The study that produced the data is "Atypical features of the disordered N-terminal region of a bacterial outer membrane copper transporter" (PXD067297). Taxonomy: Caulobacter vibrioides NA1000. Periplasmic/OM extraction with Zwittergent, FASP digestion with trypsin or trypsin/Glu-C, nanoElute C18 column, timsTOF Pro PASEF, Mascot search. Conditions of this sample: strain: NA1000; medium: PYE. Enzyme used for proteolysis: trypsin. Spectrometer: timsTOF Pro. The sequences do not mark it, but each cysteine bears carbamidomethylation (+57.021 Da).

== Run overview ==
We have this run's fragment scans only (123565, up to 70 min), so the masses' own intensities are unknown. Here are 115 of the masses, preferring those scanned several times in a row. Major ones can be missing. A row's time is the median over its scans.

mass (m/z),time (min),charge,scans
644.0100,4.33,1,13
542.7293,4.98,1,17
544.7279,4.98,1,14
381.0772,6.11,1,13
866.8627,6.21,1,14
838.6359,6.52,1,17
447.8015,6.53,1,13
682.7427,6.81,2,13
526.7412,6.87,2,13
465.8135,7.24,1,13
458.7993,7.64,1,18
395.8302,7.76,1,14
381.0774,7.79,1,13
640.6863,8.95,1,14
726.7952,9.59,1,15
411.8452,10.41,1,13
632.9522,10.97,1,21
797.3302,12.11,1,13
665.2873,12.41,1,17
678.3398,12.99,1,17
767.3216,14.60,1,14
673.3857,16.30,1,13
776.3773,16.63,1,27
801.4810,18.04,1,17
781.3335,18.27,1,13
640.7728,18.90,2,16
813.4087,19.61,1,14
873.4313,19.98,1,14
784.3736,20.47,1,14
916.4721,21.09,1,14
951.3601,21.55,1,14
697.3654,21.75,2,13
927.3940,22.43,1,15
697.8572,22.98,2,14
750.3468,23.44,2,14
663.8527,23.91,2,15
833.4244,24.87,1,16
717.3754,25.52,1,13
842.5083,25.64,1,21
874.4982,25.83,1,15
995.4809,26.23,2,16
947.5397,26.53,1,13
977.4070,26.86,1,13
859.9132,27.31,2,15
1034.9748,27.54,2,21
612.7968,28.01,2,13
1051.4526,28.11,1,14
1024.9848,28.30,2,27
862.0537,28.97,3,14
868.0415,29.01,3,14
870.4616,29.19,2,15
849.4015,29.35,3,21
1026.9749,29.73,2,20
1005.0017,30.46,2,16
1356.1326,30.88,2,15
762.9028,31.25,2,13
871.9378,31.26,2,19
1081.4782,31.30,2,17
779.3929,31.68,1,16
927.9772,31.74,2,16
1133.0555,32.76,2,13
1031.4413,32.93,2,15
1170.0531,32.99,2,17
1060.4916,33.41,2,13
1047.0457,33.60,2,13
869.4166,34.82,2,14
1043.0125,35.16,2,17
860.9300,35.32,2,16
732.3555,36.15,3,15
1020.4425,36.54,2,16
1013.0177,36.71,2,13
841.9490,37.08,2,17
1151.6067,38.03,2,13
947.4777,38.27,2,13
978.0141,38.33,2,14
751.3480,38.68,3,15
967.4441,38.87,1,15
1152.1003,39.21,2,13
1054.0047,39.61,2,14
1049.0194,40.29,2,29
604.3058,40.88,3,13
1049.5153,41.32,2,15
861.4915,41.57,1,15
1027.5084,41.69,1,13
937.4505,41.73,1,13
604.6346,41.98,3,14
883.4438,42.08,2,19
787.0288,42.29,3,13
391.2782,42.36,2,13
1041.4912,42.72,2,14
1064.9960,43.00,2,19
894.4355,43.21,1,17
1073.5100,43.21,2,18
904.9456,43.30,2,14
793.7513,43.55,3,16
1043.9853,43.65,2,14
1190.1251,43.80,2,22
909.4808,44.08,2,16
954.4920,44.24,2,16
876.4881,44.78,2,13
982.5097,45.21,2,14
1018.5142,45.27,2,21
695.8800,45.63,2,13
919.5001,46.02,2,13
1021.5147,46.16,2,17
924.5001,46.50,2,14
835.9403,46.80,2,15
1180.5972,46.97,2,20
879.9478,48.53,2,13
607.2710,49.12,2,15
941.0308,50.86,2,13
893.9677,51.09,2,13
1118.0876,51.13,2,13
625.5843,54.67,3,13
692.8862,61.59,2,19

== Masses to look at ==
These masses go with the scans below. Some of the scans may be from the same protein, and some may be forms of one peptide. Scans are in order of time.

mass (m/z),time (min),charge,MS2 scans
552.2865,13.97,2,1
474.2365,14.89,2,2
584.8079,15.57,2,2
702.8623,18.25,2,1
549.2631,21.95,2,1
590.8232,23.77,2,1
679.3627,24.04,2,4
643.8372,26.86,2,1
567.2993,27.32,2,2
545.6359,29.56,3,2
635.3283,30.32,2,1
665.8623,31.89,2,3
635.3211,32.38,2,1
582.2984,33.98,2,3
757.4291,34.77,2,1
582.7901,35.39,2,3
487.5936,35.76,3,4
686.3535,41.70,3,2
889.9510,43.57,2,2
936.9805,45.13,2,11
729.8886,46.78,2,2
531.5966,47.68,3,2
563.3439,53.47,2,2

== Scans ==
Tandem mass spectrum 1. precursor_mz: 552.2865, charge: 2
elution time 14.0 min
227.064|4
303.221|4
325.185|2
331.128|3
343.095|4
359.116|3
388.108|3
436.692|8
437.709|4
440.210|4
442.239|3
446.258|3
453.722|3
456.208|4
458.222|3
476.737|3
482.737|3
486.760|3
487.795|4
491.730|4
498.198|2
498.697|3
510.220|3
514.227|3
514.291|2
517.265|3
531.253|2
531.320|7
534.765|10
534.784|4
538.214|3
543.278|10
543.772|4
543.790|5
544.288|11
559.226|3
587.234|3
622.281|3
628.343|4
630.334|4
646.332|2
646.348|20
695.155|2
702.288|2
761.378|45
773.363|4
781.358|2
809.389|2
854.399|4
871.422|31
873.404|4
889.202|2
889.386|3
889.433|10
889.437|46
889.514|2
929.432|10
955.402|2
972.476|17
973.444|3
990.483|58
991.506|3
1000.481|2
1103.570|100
Peak labels: 531.320 -> y(4)+; 646.348 -> y(5)+; 761.378 -> y(6)+; 889.437 -> y(7)+; 990.483 -> y(8)+; 458.222 -> b(4)+; 514.291 -> y(4)-NH3+; 628.343 -> y(5)-H2O+; 871.422 -> y(7)-H2O+; 972.476 -> y(8)-H2O+; 973.444 -> y(8)-NH3+; 325.185 -> b(3)-H2O+; 440.210 -> b(4)-H2O+; 543.278 -> parent-H2O++; 543.772 -> parent-NH3++; 1103.570 -> parent+; 359.116 -> int QDD
Ranking:
1) LTQDDVEKR	99%

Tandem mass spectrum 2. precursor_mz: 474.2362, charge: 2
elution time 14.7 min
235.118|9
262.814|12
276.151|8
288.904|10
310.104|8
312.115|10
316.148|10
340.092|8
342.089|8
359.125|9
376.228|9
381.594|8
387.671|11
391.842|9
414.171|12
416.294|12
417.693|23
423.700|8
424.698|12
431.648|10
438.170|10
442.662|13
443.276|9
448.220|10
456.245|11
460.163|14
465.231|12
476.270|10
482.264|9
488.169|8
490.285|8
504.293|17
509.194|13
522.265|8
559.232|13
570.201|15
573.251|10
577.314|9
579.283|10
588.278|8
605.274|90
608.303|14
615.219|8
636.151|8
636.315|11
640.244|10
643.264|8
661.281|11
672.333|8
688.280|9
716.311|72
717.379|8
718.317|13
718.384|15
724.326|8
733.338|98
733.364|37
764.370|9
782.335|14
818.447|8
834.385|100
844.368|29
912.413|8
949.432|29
Against scan 1, this peptide measures about 156.10 Da lighter. Moved by the same mass: that scan's y(6)+ to 605.274 (y(5)+ here), y(7)+ to 733.338 (y(6)+ here), y(8)+ to 834.385 (y(7)+ here).
Peak labels: 276.151 -> y(2)+; 605.274 -> y(5)+; 733.338 -> y(6)+; 834.385 -> y(7)+; 417.693 -> y(7)++; 573.251 -> b(5)+; 672.333 -> b(6)+; 716.311 -> y(6)-NH3+; 465.231 -> parent-H2O++; 460.163 -> int TQDD
Ranking:
1) LTQDDVEK	95%

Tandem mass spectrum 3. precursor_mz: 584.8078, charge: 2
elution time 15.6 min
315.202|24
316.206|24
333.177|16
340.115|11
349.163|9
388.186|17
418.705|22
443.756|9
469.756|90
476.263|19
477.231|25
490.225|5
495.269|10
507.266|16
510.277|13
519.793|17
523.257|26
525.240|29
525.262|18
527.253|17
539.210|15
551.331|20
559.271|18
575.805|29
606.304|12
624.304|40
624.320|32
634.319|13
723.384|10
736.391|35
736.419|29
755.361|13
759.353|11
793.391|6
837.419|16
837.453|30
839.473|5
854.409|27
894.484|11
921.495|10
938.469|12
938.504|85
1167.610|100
Peak labels: 315.202 -> y(3)+; 551.331 -> y(5)+; 736.419 -> y(7)+; 837.453 -> y(8)+; 938.504 -> y(9)+; 469.756 -> y(9)++; 490.225 -> b(5)+; 755.361 -> b(7)+; 854.409 -> b(8)+; 921.495 -> y(9)-NH3+; 510.277 -> y(10)-H2O++; 418.705 -> b(8)-H2O++; 575.805 -> parent-H2O++
Ranking:
1) MVTTGQHVPAK	99%

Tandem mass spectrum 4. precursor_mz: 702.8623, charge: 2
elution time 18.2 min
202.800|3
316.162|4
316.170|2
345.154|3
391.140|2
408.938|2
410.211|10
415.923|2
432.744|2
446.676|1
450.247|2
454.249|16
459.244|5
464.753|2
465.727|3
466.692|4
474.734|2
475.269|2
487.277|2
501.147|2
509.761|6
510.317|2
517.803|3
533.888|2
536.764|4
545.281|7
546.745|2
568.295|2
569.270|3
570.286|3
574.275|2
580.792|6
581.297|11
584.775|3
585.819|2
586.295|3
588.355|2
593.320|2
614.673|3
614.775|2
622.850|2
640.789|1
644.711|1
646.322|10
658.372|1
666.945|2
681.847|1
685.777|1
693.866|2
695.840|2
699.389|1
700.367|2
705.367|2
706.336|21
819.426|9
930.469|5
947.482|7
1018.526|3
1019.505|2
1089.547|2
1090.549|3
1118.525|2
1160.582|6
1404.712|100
Peak labels: 454.249 -> y(4)+; 569.270 -> y(5)+; 706.336 -> y(6)+; 819.426 -> y(7)+; 410.211 -> y(7)++; 947.482 -> y(8)+; 1018.526 -> y(9)+; 509.761 -> y(9)++; 1089.547 -> y(10)+; 545.281 -> y(10)++; 1160.582 -> y(11)+; 580.792 -> y(11)++; 646.322 -> y(12)++; 316.170 -> b(3)+; 586.295 -> b(6)+; 699.389 -> b(7)+; 345.154 -> y(6)-NH3++; 930.469 -> y(8)-NH3+; 465.727 -> y(8)-NH3++; 536.764 -> y(10)-NH3++; 568.295 -> b(6)-H2O+; 693.866 -> parent-H2O++; 1404.712 -> parent+; 450.247 -> int AQIH; 1090.549 -> y(10)+ 13C
Ranking:
1) LMAAAQIHDHAAR	99%

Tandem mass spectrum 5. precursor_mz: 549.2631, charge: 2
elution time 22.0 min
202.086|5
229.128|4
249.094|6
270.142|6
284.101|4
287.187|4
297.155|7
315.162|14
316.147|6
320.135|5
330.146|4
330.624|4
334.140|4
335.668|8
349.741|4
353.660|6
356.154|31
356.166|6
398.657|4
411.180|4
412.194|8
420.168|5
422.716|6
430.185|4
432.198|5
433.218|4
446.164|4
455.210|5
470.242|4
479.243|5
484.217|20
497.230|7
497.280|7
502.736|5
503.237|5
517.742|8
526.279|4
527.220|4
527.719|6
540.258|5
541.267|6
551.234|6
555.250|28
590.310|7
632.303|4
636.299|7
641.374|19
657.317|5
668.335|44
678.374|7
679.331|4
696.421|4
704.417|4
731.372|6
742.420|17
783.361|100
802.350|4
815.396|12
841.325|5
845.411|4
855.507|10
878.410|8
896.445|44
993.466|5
Peak labels: 356.154 -> y(3)+; 484.217 -> y(4)+; 555.250 -> y(5)+; 668.335 -> y(6)+; 783.361 -> y(7)+; 896.445 -> y(8)+; 202.086 -> b(2)+; 315.162 -> b(3)+; 430.185 -> b(4)+; 297.155 -> b(3)-H2O+; 540.258 -> parent-H2O++; 316.147 -> int SID
Ranking:
1) NSIDLAQHAE	99%

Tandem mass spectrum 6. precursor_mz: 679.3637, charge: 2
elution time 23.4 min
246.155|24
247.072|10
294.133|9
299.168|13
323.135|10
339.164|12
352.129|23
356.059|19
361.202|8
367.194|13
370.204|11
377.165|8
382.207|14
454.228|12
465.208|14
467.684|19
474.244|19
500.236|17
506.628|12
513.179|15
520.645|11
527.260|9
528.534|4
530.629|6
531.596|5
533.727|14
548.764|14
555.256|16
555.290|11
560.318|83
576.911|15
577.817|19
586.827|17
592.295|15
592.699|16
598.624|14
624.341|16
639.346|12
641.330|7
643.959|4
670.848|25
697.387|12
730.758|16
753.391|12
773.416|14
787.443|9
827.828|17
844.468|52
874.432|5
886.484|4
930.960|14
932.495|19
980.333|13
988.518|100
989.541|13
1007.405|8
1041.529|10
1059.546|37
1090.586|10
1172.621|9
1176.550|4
Peak labels: 560.318 -> y(6)+; 787.443 -> y(8)+; 844.468 -> y(9)+; 988.518 -> y(11)+; 1059.546 -> y(12)+; 1172.621 -> y(13)+; 586.827 -> y(13)++; 299.168 -> b(3)+; 370.204 -> b(4)+; 1041.529 -> y(12)-H2O+; 577.817 -> y(13)-H2O++; 670.848 -> parent-NH3++
Ranking:
1) ANIAGSGNITVAGGR	85%

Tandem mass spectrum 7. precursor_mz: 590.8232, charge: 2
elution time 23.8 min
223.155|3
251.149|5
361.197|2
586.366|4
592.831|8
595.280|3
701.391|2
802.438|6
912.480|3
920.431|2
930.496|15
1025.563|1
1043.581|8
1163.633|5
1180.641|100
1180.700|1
Peak labels: 586.366 -> y(5)+; 701.391 -> y(6)+; 802.438 -> y(7)+; 930.496 -> y(8)+; 1043.581 -> y(9)+; 251.149 -> b(2)+; 595.280 -> b(5)+; 912.480 -> y(8)-H2O+; 1025.563 -> y(9)-H2O+; 361.197 -> b(3)-H2O+; 223.155 -> a(2)+; 1180.641 -> parent+
Ranking:
1) HIQTDQLLGR	99%

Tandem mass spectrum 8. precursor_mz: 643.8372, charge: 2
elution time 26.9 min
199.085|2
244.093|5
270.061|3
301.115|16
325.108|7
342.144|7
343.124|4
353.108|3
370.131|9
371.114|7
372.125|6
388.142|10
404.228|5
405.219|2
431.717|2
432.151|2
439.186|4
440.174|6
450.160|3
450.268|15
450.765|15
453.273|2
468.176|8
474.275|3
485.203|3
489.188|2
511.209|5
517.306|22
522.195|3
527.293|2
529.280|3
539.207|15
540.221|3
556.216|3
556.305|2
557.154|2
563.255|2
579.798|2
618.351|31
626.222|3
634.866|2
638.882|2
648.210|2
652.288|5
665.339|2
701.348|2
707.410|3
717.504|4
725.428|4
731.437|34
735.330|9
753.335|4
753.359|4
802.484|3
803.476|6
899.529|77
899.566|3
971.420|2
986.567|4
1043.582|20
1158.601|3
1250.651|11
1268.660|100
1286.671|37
Peak labels: 404.228 -> y(4)+; 517.306 -> y(5)+; 618.351 -> y(6)+; 731.437 -> y(7)+; 802.484 -> y(8)+; 899.529 -> y(9)+; 450.268 -> y(9)++; 986.567 -> y(10)+; 1043.582 -> y(11)+; 1158.601 -> y(12)+; 579.798 -> y(12)++; 244.093 -> b(2)+; 301.115 -> b(3)+; 388.142 -> b(4)+; 485.203 -> b(5)+; 370.131 -> b(4)-H2O+; 371.114 -> b(4)-NH3+; 468.176 -> b(5)-NH3+; 539.207 -> b(6)-NH3+; 652.288 -> b(7)-NH3+; 753.335 -> b(8)-NH3+; 1286.671 -> parent+; 450.765 -> y(9)++ 13C
Ranking:
1) QDGSPALTIASAR	99%

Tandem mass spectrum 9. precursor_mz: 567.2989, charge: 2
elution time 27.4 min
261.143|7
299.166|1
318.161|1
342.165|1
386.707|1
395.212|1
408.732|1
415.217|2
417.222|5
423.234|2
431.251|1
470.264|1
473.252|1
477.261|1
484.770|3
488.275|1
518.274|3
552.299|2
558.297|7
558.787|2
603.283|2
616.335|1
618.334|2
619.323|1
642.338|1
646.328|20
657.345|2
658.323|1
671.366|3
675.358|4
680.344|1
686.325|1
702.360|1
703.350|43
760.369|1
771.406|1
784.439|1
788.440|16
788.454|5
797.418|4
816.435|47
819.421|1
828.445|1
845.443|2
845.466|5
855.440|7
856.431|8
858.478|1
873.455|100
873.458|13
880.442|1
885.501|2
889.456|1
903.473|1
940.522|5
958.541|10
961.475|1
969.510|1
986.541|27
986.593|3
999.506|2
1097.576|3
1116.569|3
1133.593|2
Peak labels: 261.143 -> y(2)+; 318.161 -> y(3)+; 431.251 -> y(4)+; 488.275 -> y(5)+; 616.335 -> y(6)+; 880.442 -> y(8)+; 417.222 -> b(3)+; 518.274 -> b(4)+; 646.328 -> b(5)+; 703.350 -> b(6)+; 816.435 -> b(7)+; 873.458 -> b(8)+; 986.541 -> b(9)+; 470.264 -> y(5)-H2O+; 686.325 -> b(6)-NH3+; 855.440 -> b(8)-H2O+; 856.431 -> b(8)-NH3+; 969.510 -> b(9)-NH3+; 484.770 -> b(9)-H2O++; 618.334 -> a(5)+; 675.358 -> a(6)+; 788.440 -> a(7)+; 845.466 -> a(8)+; 958.541 -> a(9)+; 558.297 -> parent-H2O++; 558.787 -> parent-NH3++; 1133.593 -> parent+
Ranking:
1) RPYTQGLGLE	99%

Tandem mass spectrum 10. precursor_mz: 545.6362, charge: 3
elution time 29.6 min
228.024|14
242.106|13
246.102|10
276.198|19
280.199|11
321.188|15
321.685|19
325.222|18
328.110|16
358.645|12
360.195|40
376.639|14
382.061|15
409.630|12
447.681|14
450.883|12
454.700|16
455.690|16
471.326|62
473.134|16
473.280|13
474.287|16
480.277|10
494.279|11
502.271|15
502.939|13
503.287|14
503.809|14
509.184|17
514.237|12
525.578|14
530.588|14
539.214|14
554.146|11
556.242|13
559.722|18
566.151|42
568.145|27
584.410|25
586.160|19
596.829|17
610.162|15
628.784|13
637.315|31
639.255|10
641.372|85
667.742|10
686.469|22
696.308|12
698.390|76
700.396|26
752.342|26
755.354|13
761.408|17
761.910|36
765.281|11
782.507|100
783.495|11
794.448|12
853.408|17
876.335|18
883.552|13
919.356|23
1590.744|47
Peak labels: 471.326 -> y(4)+; 584.410 -> y(5)+; 782.507 -> y(7)+; 883.552 -> y(8)+; 761.408 -> y(14)++; 637.315 -> b(6)+; 752.342 -> b(7)+; 596.829 -> y(11)-H2O++; 325.222 -> int PVK; 328.110 -> int PDD; 639.255 -> int PDVPDD
Ranking:
1) IPDVPDDTPTIPVKK	90%

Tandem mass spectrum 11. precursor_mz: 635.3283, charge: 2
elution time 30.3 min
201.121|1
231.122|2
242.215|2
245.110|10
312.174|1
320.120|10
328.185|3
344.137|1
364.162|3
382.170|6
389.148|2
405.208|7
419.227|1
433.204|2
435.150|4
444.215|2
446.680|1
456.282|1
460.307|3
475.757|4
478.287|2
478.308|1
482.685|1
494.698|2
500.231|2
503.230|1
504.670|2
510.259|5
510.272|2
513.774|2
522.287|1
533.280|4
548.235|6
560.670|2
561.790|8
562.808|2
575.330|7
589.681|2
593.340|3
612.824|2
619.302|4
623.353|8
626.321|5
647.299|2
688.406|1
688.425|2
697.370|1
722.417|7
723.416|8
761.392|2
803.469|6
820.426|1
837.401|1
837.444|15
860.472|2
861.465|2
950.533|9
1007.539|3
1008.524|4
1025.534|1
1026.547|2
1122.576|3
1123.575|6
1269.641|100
Peak labels: 245.110 -> y(2)+; 382.170 -> y(3)+; 510.272 -> y(4)+; 623.353 -> y(5)+; 312.174 -> y(5)++; 722.417 -> y(6)+; 837.444 -> y(7)+; 419.227 -> y(7)++; 950.533 -> y(8)+; 533.280 -> y(9)++; 320.120 -> b(3)+; 433.204 -> b(4)+; 548.235 -> b(5)+; 647.299 -> b(6)+; 1025.534 -> b(9)+; 1122.576 -> b(10)+; 561.790 -> b(10)++; 364.162 -> y(3)-H2O+; 820.426 -> y(7)-NH3+; 1007.539 -> b(9)-H2O+; 1008.524 -> b(9)-NH3+; 405.208 -> a(4)+; 619.302 -> a(6)+; 626.321 -> parent-H2O++; 1269.641 -> parent+; 328.185 -> int IDV; 456.282 -> int DVLK; 478.308 -> int VLKH
Ranking:
1) FGDIDVLKHPE	99%

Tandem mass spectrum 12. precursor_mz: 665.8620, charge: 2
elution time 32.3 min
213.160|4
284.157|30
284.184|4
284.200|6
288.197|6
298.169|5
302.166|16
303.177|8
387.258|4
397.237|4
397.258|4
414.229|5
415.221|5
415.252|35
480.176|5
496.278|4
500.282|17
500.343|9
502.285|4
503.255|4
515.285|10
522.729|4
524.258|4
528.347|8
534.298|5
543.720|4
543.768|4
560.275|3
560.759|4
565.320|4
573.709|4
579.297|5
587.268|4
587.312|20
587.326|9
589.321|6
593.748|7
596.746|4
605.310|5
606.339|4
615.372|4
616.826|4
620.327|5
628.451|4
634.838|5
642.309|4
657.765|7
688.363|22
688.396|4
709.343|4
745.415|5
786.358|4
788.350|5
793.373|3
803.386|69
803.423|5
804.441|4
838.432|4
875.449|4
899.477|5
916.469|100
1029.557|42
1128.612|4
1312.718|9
Peak labels: 500.282 -> y(4)+; 587.312 -> y(5)+; 688.363 -> y(6)+; 803.386 -> y(7)+; 916.469 -> y(8)+; 1029.557 -> y(9)+; 515.285 -> y(9)++; 1128.612 -> y(10)+; 302.166 -> b(3)+; 415.252 -> b(4)+; 528.347 -> b(5)+; 786.358 -> y(7)-NH3+; 606.339 -> y(11)-H2O++; 284.157 -> b(3)-H2O+; 397.237 -> b(4)-H2O+; 387.258 -> a(4)+; 500.343 -> a(5)+; 213.160 -> int VI
Ranking:
1) TTVIIDTSPDLR	99%

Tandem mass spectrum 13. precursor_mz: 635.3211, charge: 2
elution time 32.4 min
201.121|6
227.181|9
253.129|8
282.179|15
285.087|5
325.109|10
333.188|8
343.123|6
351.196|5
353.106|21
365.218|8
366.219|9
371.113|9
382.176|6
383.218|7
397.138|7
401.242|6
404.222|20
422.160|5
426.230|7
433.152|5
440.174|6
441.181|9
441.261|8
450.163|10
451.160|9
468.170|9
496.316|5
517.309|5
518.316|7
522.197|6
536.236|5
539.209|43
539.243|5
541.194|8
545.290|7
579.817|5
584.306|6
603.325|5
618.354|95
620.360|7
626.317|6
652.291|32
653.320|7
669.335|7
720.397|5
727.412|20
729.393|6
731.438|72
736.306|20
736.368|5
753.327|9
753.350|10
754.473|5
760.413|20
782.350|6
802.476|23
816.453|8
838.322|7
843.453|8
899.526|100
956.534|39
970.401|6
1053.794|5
Relative to scan 8, this peptide measures about 17.03 Da lighter. Shared peaks include that scan's y(4)+, y(5)+, y(6)+, y(7)+, y(8)+ and y(9)+. Moved by the same mass: that scan's b(4)+ to 371.113, b(5)+ to 468.170.
Peak labels: 333.188 -> y(3)+; 404.222 -> y(4)+; 517.309 -> y(5)+; 618.354 -> y(6)+; 731.438 -> y(7)+; 366.219 -> y(7)++; 802.476 -> y(8)+; 899.526 -> y(9)+; 579.817 -> y(12)++; 371.113 -> b(4)+; 468.170 -> b(5)+; 539.209 -> b(6)+; 652.291 -> b(7)+; 753.350 -> b(8)+; 441.261 -> y(9)-H2O++; 353.106 -> b(4)-H2O+; 450.163 -> b(5)-H2O+; 736.306 -> b(8)-NH3+; 343.123 -> a(4)+; 440.174 -> a(5)+; 626.317 -> parent-H2O++; 282.179 -> int PAL
Ranking:
1) (pyro)-QDGSPALTIASAR	99%

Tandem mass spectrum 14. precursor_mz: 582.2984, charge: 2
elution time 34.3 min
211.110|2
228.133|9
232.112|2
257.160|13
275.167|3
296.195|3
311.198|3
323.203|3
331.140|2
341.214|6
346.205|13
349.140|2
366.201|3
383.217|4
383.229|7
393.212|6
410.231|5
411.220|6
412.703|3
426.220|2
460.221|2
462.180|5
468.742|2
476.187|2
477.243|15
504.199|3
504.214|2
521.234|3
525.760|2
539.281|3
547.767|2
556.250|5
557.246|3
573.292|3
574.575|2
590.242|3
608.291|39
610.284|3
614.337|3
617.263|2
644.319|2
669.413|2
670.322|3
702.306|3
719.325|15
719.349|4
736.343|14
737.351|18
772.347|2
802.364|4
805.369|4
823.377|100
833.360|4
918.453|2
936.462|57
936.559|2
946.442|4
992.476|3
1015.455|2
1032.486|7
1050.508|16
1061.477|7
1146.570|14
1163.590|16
Peak labels: 275.167 -> y(2)+; 346.205 -> y(3)+; 477.243 -> y(4)+; 608.291 -> y(5)+; 736.343 -> y(6)+; 823.377 -> y(7)+; 936.462 -> y(8)+; 468.742 -> y(8)++; 1050.508 -> y(9)+; 525.760 -> y(9)++; 228.133 -> b(2)+; 341.214 -> b(3)+; 257.160 -> y(2)-H2O+; 460.221 -> y(4)-NH3+; 719.325 -> y(6)-NH3+; 805.369 -> y(7)-H2O+; 918.453 -> y(8)-H2O+; 1032.486 -> y(9)-H2O+; 211.110 -> b(2)-NH3+; 323.203 -> b(3)-H2O+; 410.231 -> b(4)-H2O+; 411.220 -> b(4)-NH3+; 539.281 -> b(5)-NH3+; 670.322 -> b(6)-NH3+; 573.292 -> parent-H2O++; 1163.590 -> parent+; 331.140 -> int MAQ; 462.180 -> int QMMA
Ranking:
1) LNLSQMMAQK	99%

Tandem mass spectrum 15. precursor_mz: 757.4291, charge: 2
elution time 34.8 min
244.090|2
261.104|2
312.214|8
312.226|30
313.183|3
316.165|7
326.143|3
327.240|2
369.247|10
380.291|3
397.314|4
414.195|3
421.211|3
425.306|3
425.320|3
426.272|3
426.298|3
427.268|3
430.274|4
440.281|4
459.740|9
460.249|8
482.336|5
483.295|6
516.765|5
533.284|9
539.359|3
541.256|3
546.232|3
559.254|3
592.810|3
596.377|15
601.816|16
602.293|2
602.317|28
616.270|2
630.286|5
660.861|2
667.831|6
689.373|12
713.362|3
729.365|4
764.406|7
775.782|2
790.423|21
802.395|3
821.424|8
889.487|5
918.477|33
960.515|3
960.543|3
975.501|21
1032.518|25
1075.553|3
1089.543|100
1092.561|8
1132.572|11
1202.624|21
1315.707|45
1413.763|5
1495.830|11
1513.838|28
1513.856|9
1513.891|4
Peak labels: 430.274 -> y(4)+; 764.406 -> y(7)+; 821.424 -> y(8)+; 918.477 -> y(9)+; 459.740 -> y(9)++; 975.501 -> y(10)+; 1032.518 -> y(11)+; 516.765 -> y(11)++; 1089.543 -> y(12)+; 1202.624 -> y(13)+; 601.816 -> y(13)++; 1315.707 -> y(14)+; 312.226 -> b(3)+; 425.306 -> b(4)+; 482.336 -> b(5)+; 539.359 -> b(6)+; 596.377 -> b(7)+; 397.314 -> a(4)+; 1513.838 -> parent+
Ranking:
1) VVIIGGGPGGYNAAIR	99%

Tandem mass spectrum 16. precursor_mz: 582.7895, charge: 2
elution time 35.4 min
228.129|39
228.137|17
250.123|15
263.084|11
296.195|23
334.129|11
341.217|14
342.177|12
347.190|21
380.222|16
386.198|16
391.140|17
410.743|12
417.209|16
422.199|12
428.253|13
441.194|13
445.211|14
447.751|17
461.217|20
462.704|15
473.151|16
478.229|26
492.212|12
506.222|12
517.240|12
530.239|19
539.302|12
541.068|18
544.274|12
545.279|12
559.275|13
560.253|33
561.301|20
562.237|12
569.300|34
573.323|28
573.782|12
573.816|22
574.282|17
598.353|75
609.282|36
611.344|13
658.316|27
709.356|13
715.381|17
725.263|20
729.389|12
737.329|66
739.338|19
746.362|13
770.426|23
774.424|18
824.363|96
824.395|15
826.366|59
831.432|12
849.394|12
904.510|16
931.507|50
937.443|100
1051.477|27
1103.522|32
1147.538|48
Against scan 14, the neutral mass is about 0.98 Da heavier. Recurring here: that scan's b(2)+ and b(3)+. Moved by the same mass: that scan's y(3)+ to 347.190, y(4)+ to 478.229, y(5)+ to 609.282, y(6)+ to 737.329, y(7)+ to 824.363.
Peak labels: 347.190 -> y(3)+; 478.229 -> y(4)+; 609.282 -> y(5)+; 737.329 -> y(6)+; 824.363 -> y(7)+; 937.443 -> y(8)+; 1051.477 -> y(9)+; 228.137 -> b(2)+; 341.217 -> b(3)+; 428.253 -> b(4)+; 517.240 -> y(9)-H2O++; 573.782 -> parent-H2O++; 574.282 -> parent-NH3++
Ranking:
1) LNLSQMMAQ(deam)K	98%

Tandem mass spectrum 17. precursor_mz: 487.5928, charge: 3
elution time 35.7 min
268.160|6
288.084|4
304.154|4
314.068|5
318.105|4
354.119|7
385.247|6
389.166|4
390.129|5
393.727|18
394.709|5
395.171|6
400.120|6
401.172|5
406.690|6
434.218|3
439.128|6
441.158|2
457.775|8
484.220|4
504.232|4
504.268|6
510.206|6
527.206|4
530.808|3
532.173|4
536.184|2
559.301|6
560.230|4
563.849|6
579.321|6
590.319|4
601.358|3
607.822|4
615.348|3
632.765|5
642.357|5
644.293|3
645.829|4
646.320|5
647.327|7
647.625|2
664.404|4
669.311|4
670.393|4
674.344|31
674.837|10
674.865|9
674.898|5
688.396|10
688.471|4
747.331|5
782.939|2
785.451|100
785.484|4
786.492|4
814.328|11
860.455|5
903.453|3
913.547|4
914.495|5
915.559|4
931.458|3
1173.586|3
Peak labels: 601.358 -> y(5)+; 688.396 -> y(6)+; 785.451 -> y(7)+; 913.547 -> y(8)+; 530.808 -> y(9)++; 645.829 -> y(11)++; 674.344 -> y(12)++; 401.172 -> b(4)+; 931.458 -> b(9)+; 579.321 -> b(11)++; 670.393 -> y(6)-H2O+; 903.453 -> a(9)+; 288.084 -> int GDD; 385.247 -> int SALL
Ranking:
1) LGDDFKPSALLER	99%

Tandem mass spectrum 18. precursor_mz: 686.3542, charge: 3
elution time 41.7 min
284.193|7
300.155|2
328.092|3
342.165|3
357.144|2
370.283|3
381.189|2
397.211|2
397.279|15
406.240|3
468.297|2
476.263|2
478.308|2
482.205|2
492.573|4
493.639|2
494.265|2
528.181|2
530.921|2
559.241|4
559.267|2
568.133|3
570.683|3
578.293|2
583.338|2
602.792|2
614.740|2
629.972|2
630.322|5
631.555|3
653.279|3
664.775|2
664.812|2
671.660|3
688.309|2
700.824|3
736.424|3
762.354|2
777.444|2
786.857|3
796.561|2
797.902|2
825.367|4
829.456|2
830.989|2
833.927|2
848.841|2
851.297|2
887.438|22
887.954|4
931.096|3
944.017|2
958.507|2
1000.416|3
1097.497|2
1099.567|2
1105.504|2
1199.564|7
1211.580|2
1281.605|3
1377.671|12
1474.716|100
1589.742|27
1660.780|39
Peak labels: 559.267 -> y(5)+; 688.309 -> y(6)+; 825.367 -> y(7)+; 1377.671 -> y(13)+; 1474.716 -> y(14)+; 1589.742 -> y(15)+; 1660.780 -> y(16)+; 887.438 -> y(17)++; 284.193 -> b(3)+; 397.279 -> b(4)+; 583.338 -> b(6)+; 777.444 -> b(8)+; 786.857 -> y(15)-NH3++; 300.155 -> int LAD
Ranking:
1) GLILADPPALVGDHEGPEEK	90%

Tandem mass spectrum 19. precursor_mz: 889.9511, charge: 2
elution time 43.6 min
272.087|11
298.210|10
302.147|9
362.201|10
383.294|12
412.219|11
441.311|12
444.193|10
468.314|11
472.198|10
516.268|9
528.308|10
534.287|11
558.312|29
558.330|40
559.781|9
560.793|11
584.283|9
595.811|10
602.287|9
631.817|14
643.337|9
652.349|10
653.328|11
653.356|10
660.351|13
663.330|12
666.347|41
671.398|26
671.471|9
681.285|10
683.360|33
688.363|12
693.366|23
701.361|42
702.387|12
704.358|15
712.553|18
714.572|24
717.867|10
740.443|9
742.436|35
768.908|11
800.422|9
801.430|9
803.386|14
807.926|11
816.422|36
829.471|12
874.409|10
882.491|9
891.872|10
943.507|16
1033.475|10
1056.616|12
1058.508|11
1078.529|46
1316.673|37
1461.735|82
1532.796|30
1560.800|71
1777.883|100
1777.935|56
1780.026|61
Peak labels: 1078.529 -> y(10)+; 701.361 -> b(8)+; 560.793 -> b(12)++; 1461.735 -> b(15)+; 1560.800 -> b(16)+; 816.422 -> b(17)++; 653.328 -> y(12)-NH3++; 803.386 -> y(16)-NH3++; 683.360 -> b(8)-H2O+; 1532.796 -> a(16)+
Ranking:
1) VGSGGVMLPNHAPLMVAE	55%

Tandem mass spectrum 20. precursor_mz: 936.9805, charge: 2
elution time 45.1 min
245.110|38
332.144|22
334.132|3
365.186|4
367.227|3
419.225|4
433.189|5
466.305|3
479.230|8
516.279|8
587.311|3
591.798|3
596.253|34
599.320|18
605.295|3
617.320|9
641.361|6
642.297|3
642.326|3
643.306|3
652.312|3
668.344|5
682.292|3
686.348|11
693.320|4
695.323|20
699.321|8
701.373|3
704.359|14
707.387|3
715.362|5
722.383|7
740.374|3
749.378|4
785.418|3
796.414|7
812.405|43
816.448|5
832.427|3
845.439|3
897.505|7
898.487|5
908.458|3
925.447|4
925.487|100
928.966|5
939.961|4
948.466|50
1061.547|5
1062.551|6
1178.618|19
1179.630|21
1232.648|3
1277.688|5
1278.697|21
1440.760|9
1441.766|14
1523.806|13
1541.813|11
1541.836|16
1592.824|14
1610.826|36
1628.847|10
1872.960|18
Peak labels: 245.110 -> y(2)+; 332.144 -> y(3)+; 433.189 -> y(4)+; 596.253 -> y(5)+; 695.323 -> y(6)+; 948.466 -> y(9)+; 1061.547 -> y(10)+; 365.186 -> b(4)+; 479.230 -> b(5)+; 642.297 -> b(6)+; 699.321 -> b(7)+; 812.405 -> b(8)+; 925.487 -> b(9)+; 1178.618 -> b(12)+; 1277.688 -> b(13)+; 1440.760 -> b(14)+; 1541.813 -> b(15)+; 1628.847 -> b(16)+; 682.292 -> b(7)-NH3+; 908.458 -> b(9)-NH3+; 1062.551 -> b(11)-NH3+; 1523.806 -> b(15)-H2O+; 1610.826 -> b(16)-H2O+; 419.225 -> int GVVY; 516.279 -> int PGVVY; 1179.630 -> b(12)+ 13C; 1441.766 -> b(14)+ 13C
Ranking:
1) AGHVNYGIIPGVVYTSPE	99%

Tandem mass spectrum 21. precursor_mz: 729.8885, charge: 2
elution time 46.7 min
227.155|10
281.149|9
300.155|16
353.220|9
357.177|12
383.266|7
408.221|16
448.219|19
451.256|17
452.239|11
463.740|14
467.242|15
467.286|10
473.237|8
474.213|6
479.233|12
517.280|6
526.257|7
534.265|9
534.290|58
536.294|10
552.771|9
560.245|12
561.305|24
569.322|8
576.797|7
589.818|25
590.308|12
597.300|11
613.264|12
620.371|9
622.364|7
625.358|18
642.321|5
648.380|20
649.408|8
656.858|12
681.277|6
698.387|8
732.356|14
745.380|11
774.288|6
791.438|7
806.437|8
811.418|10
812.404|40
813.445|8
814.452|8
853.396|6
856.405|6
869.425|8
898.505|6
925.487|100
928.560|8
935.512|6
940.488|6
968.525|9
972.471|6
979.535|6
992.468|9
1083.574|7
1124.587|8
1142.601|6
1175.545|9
Relative to scan 20, this peptide measures about 414.18 Da lighter. The peaks in common include that scan's b(5)+, b(8)+ and b(9)+. Shifted by that mass: scan 20's y(9)+ to 534.290 (y(5)+ here).
Peak labels: 281.149 -> y(2)+; 534.290 -> y(5)+; 479.233 -> b(5)+; 812.404 -> b(8)+; 925.487 -> b(9)+; 589.818 -> b(12)++; 353.220 -> int PGVV; 448.219 -> int NYGI
Ranking:
1) AGHVNYGIIPGVVY	65%

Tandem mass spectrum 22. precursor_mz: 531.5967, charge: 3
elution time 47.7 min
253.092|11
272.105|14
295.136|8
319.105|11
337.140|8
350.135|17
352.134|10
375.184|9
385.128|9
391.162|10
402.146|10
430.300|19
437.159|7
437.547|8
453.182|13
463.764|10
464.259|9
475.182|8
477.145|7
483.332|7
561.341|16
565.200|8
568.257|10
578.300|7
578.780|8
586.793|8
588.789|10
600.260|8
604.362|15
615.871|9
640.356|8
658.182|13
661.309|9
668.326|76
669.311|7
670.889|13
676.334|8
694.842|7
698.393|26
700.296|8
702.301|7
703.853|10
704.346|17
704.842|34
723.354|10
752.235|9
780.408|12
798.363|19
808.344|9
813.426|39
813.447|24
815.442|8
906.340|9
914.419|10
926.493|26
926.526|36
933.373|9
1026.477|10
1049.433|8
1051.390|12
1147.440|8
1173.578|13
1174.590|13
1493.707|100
Peak labels: 430.300 -> y(4)+; 561.341 -> y(5)+; 698.393 -> y(6)+; 813.426 -> y(7)+; 926.526 -> y(8)+; 463.764 -> y(8)++; 586.793 -> y(10)++; 668.326 -> y(11)++; 703.853 -> y(12)++; 1493.707 -> y(13)+; 694.842 -> y(12)-H2O++; 350.135 -> int AYD; 475.182 -> int DMLD
Ranking:
1) VSAYDMLDHMAVLK	99%

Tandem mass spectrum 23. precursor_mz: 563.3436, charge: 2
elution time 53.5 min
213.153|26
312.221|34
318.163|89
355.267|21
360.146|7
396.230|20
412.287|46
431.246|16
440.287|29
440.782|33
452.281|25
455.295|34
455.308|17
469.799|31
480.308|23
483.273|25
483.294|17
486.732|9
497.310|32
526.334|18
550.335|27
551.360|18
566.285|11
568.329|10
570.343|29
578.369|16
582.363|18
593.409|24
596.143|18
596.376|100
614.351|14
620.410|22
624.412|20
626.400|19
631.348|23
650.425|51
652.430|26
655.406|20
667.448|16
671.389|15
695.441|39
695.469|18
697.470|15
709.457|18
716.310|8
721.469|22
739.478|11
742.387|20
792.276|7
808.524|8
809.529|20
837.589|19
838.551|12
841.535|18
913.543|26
Peak labels: 318.163 -> y(3)+; 431.246 -> y(4)+; 913.543 -> y(10)+; 312.221 -> b(3)+; 596.376 -> b(7)+; 695.441 -> b(8)+; 808.524 -> b(9)+; 578.369 -> b(7)-H2O+; 667.448 -> a(8)+
Ranking:
1) LVVVGAGVIGLE	60%

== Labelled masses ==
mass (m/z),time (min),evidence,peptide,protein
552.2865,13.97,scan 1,LTQDDVEKR,fadJ
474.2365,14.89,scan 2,LTQDDVEK,fadJ
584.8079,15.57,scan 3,MVTTGQHVPAK,fadJ
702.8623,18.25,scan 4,LMAAAQIHDHAAR,Luciferase-like monooxygenase (A0A0H3C8T7)
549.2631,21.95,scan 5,NSIDLAQHAE,Luciferase-like monooxygenase (A0A0H3C8T7)
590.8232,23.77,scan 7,HIQTDQLLGR,rimM
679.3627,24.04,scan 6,ANIAGSGNITVAGGR,Putative auto-transporter adhesin head GIN domain-containing protein (A0A0H3C707)
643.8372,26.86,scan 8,QDGSPALTIASAR,rimM
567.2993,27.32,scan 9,RPYTQGLGLE,Dihydrolipoyl dehydrogenase (A0A0H3C3C8)
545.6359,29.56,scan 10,IPDVPDDTPTIPVKK,fadJ
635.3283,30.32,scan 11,FGDIDVLKHPE,ABC transporter ATP-binding protein (A0A0H3CDR3)
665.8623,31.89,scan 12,TTVIIDTSPDLR,Metal-dependent hydrolase (A0A0H3C7N9)
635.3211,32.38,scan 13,(pyro)-QDGSPALTIASAR,rimM
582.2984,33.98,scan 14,LNLSQMMAQK,Dihydrolipoyl dehydrogenase (A0A0H3C3C8)
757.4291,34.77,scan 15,VVIIGGGPGGYNAAIR,Dihydrolipoyl dehydrogenase (A0A0H3C3C8)
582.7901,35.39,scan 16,LNLSQMMAQ(deam)K,Dihydrolipoyl dehydrogenase (A0A0H3C3C8)
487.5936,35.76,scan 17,LGDDFKPSALLER,fadJ
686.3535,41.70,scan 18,GLILADPPALVGDHEGPEEK,rimM
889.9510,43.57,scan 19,VGSGGVMLPNHAPLMVAE (uncertain),"Luciferase-like monooxygenase (A0A0H3C8T7), if the peptide is right"
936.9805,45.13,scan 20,AGHVNYGIIPGVVYTSPE,Dihydrolipoyl dehydrogenase (A0A0H3C3C8)
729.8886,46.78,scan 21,AGHVNYGIIPGVVY (uncertain),"Dihydrolipoyl dehydrogenase (A0A0H3C3C8), if the peptide is right"
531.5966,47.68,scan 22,VSAYDMLDHMAVLK,ABC transporter ATP-binding protein (A0A0H3CDR3)
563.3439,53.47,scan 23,LVVVGAGVIGLE (uncertain),"Dihydrolipoyl dehydrogenase (A0A0H3C3C8), if the peptide is right"

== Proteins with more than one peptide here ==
- Scans 1, 2, 3, 10 and 17: 5 peptides of Multifunctional fatty acid oxidation complex subunit alpha FadJ (fadJ, A0A0H3CEI3). These scans cover residues 159-169, 292-306, 360-368 and 673-685 of its 696 residues.
- Scans 4 and 5: 2 peptides of Luciferase-like monooxygenase (CCNA_02034, A0A0H3C8T7). These scans cover residues 35-44 and 313-325 of its 337 residues. Scan 19 may belong here too.
- Scans 7, 8, 13 and 18: 3 peptides of Ribosome maturation factor RimM (rimM, Q9A2B4). These scans cover residues 46-58, 112-121 and 162-181 of its 193 residues.
- Scans 9, 14, 15, 16 and 20: 4 peptides of Dihydrolipoyl dehydrogenase (CCNA_00346, A0A0H3C3C8). These scans cover residues 6-21, 79-88, 275-284 and 339-356 of its 466 residues. Scans 21 and 23 may belong here too.
- Scans 11 and 22: 2 peptides of ABC transporter ATP-binding protein (CCNA_03681, A0A0H3CDR3). These scans cover residues 60-70 and 89-102 of its 294 residues.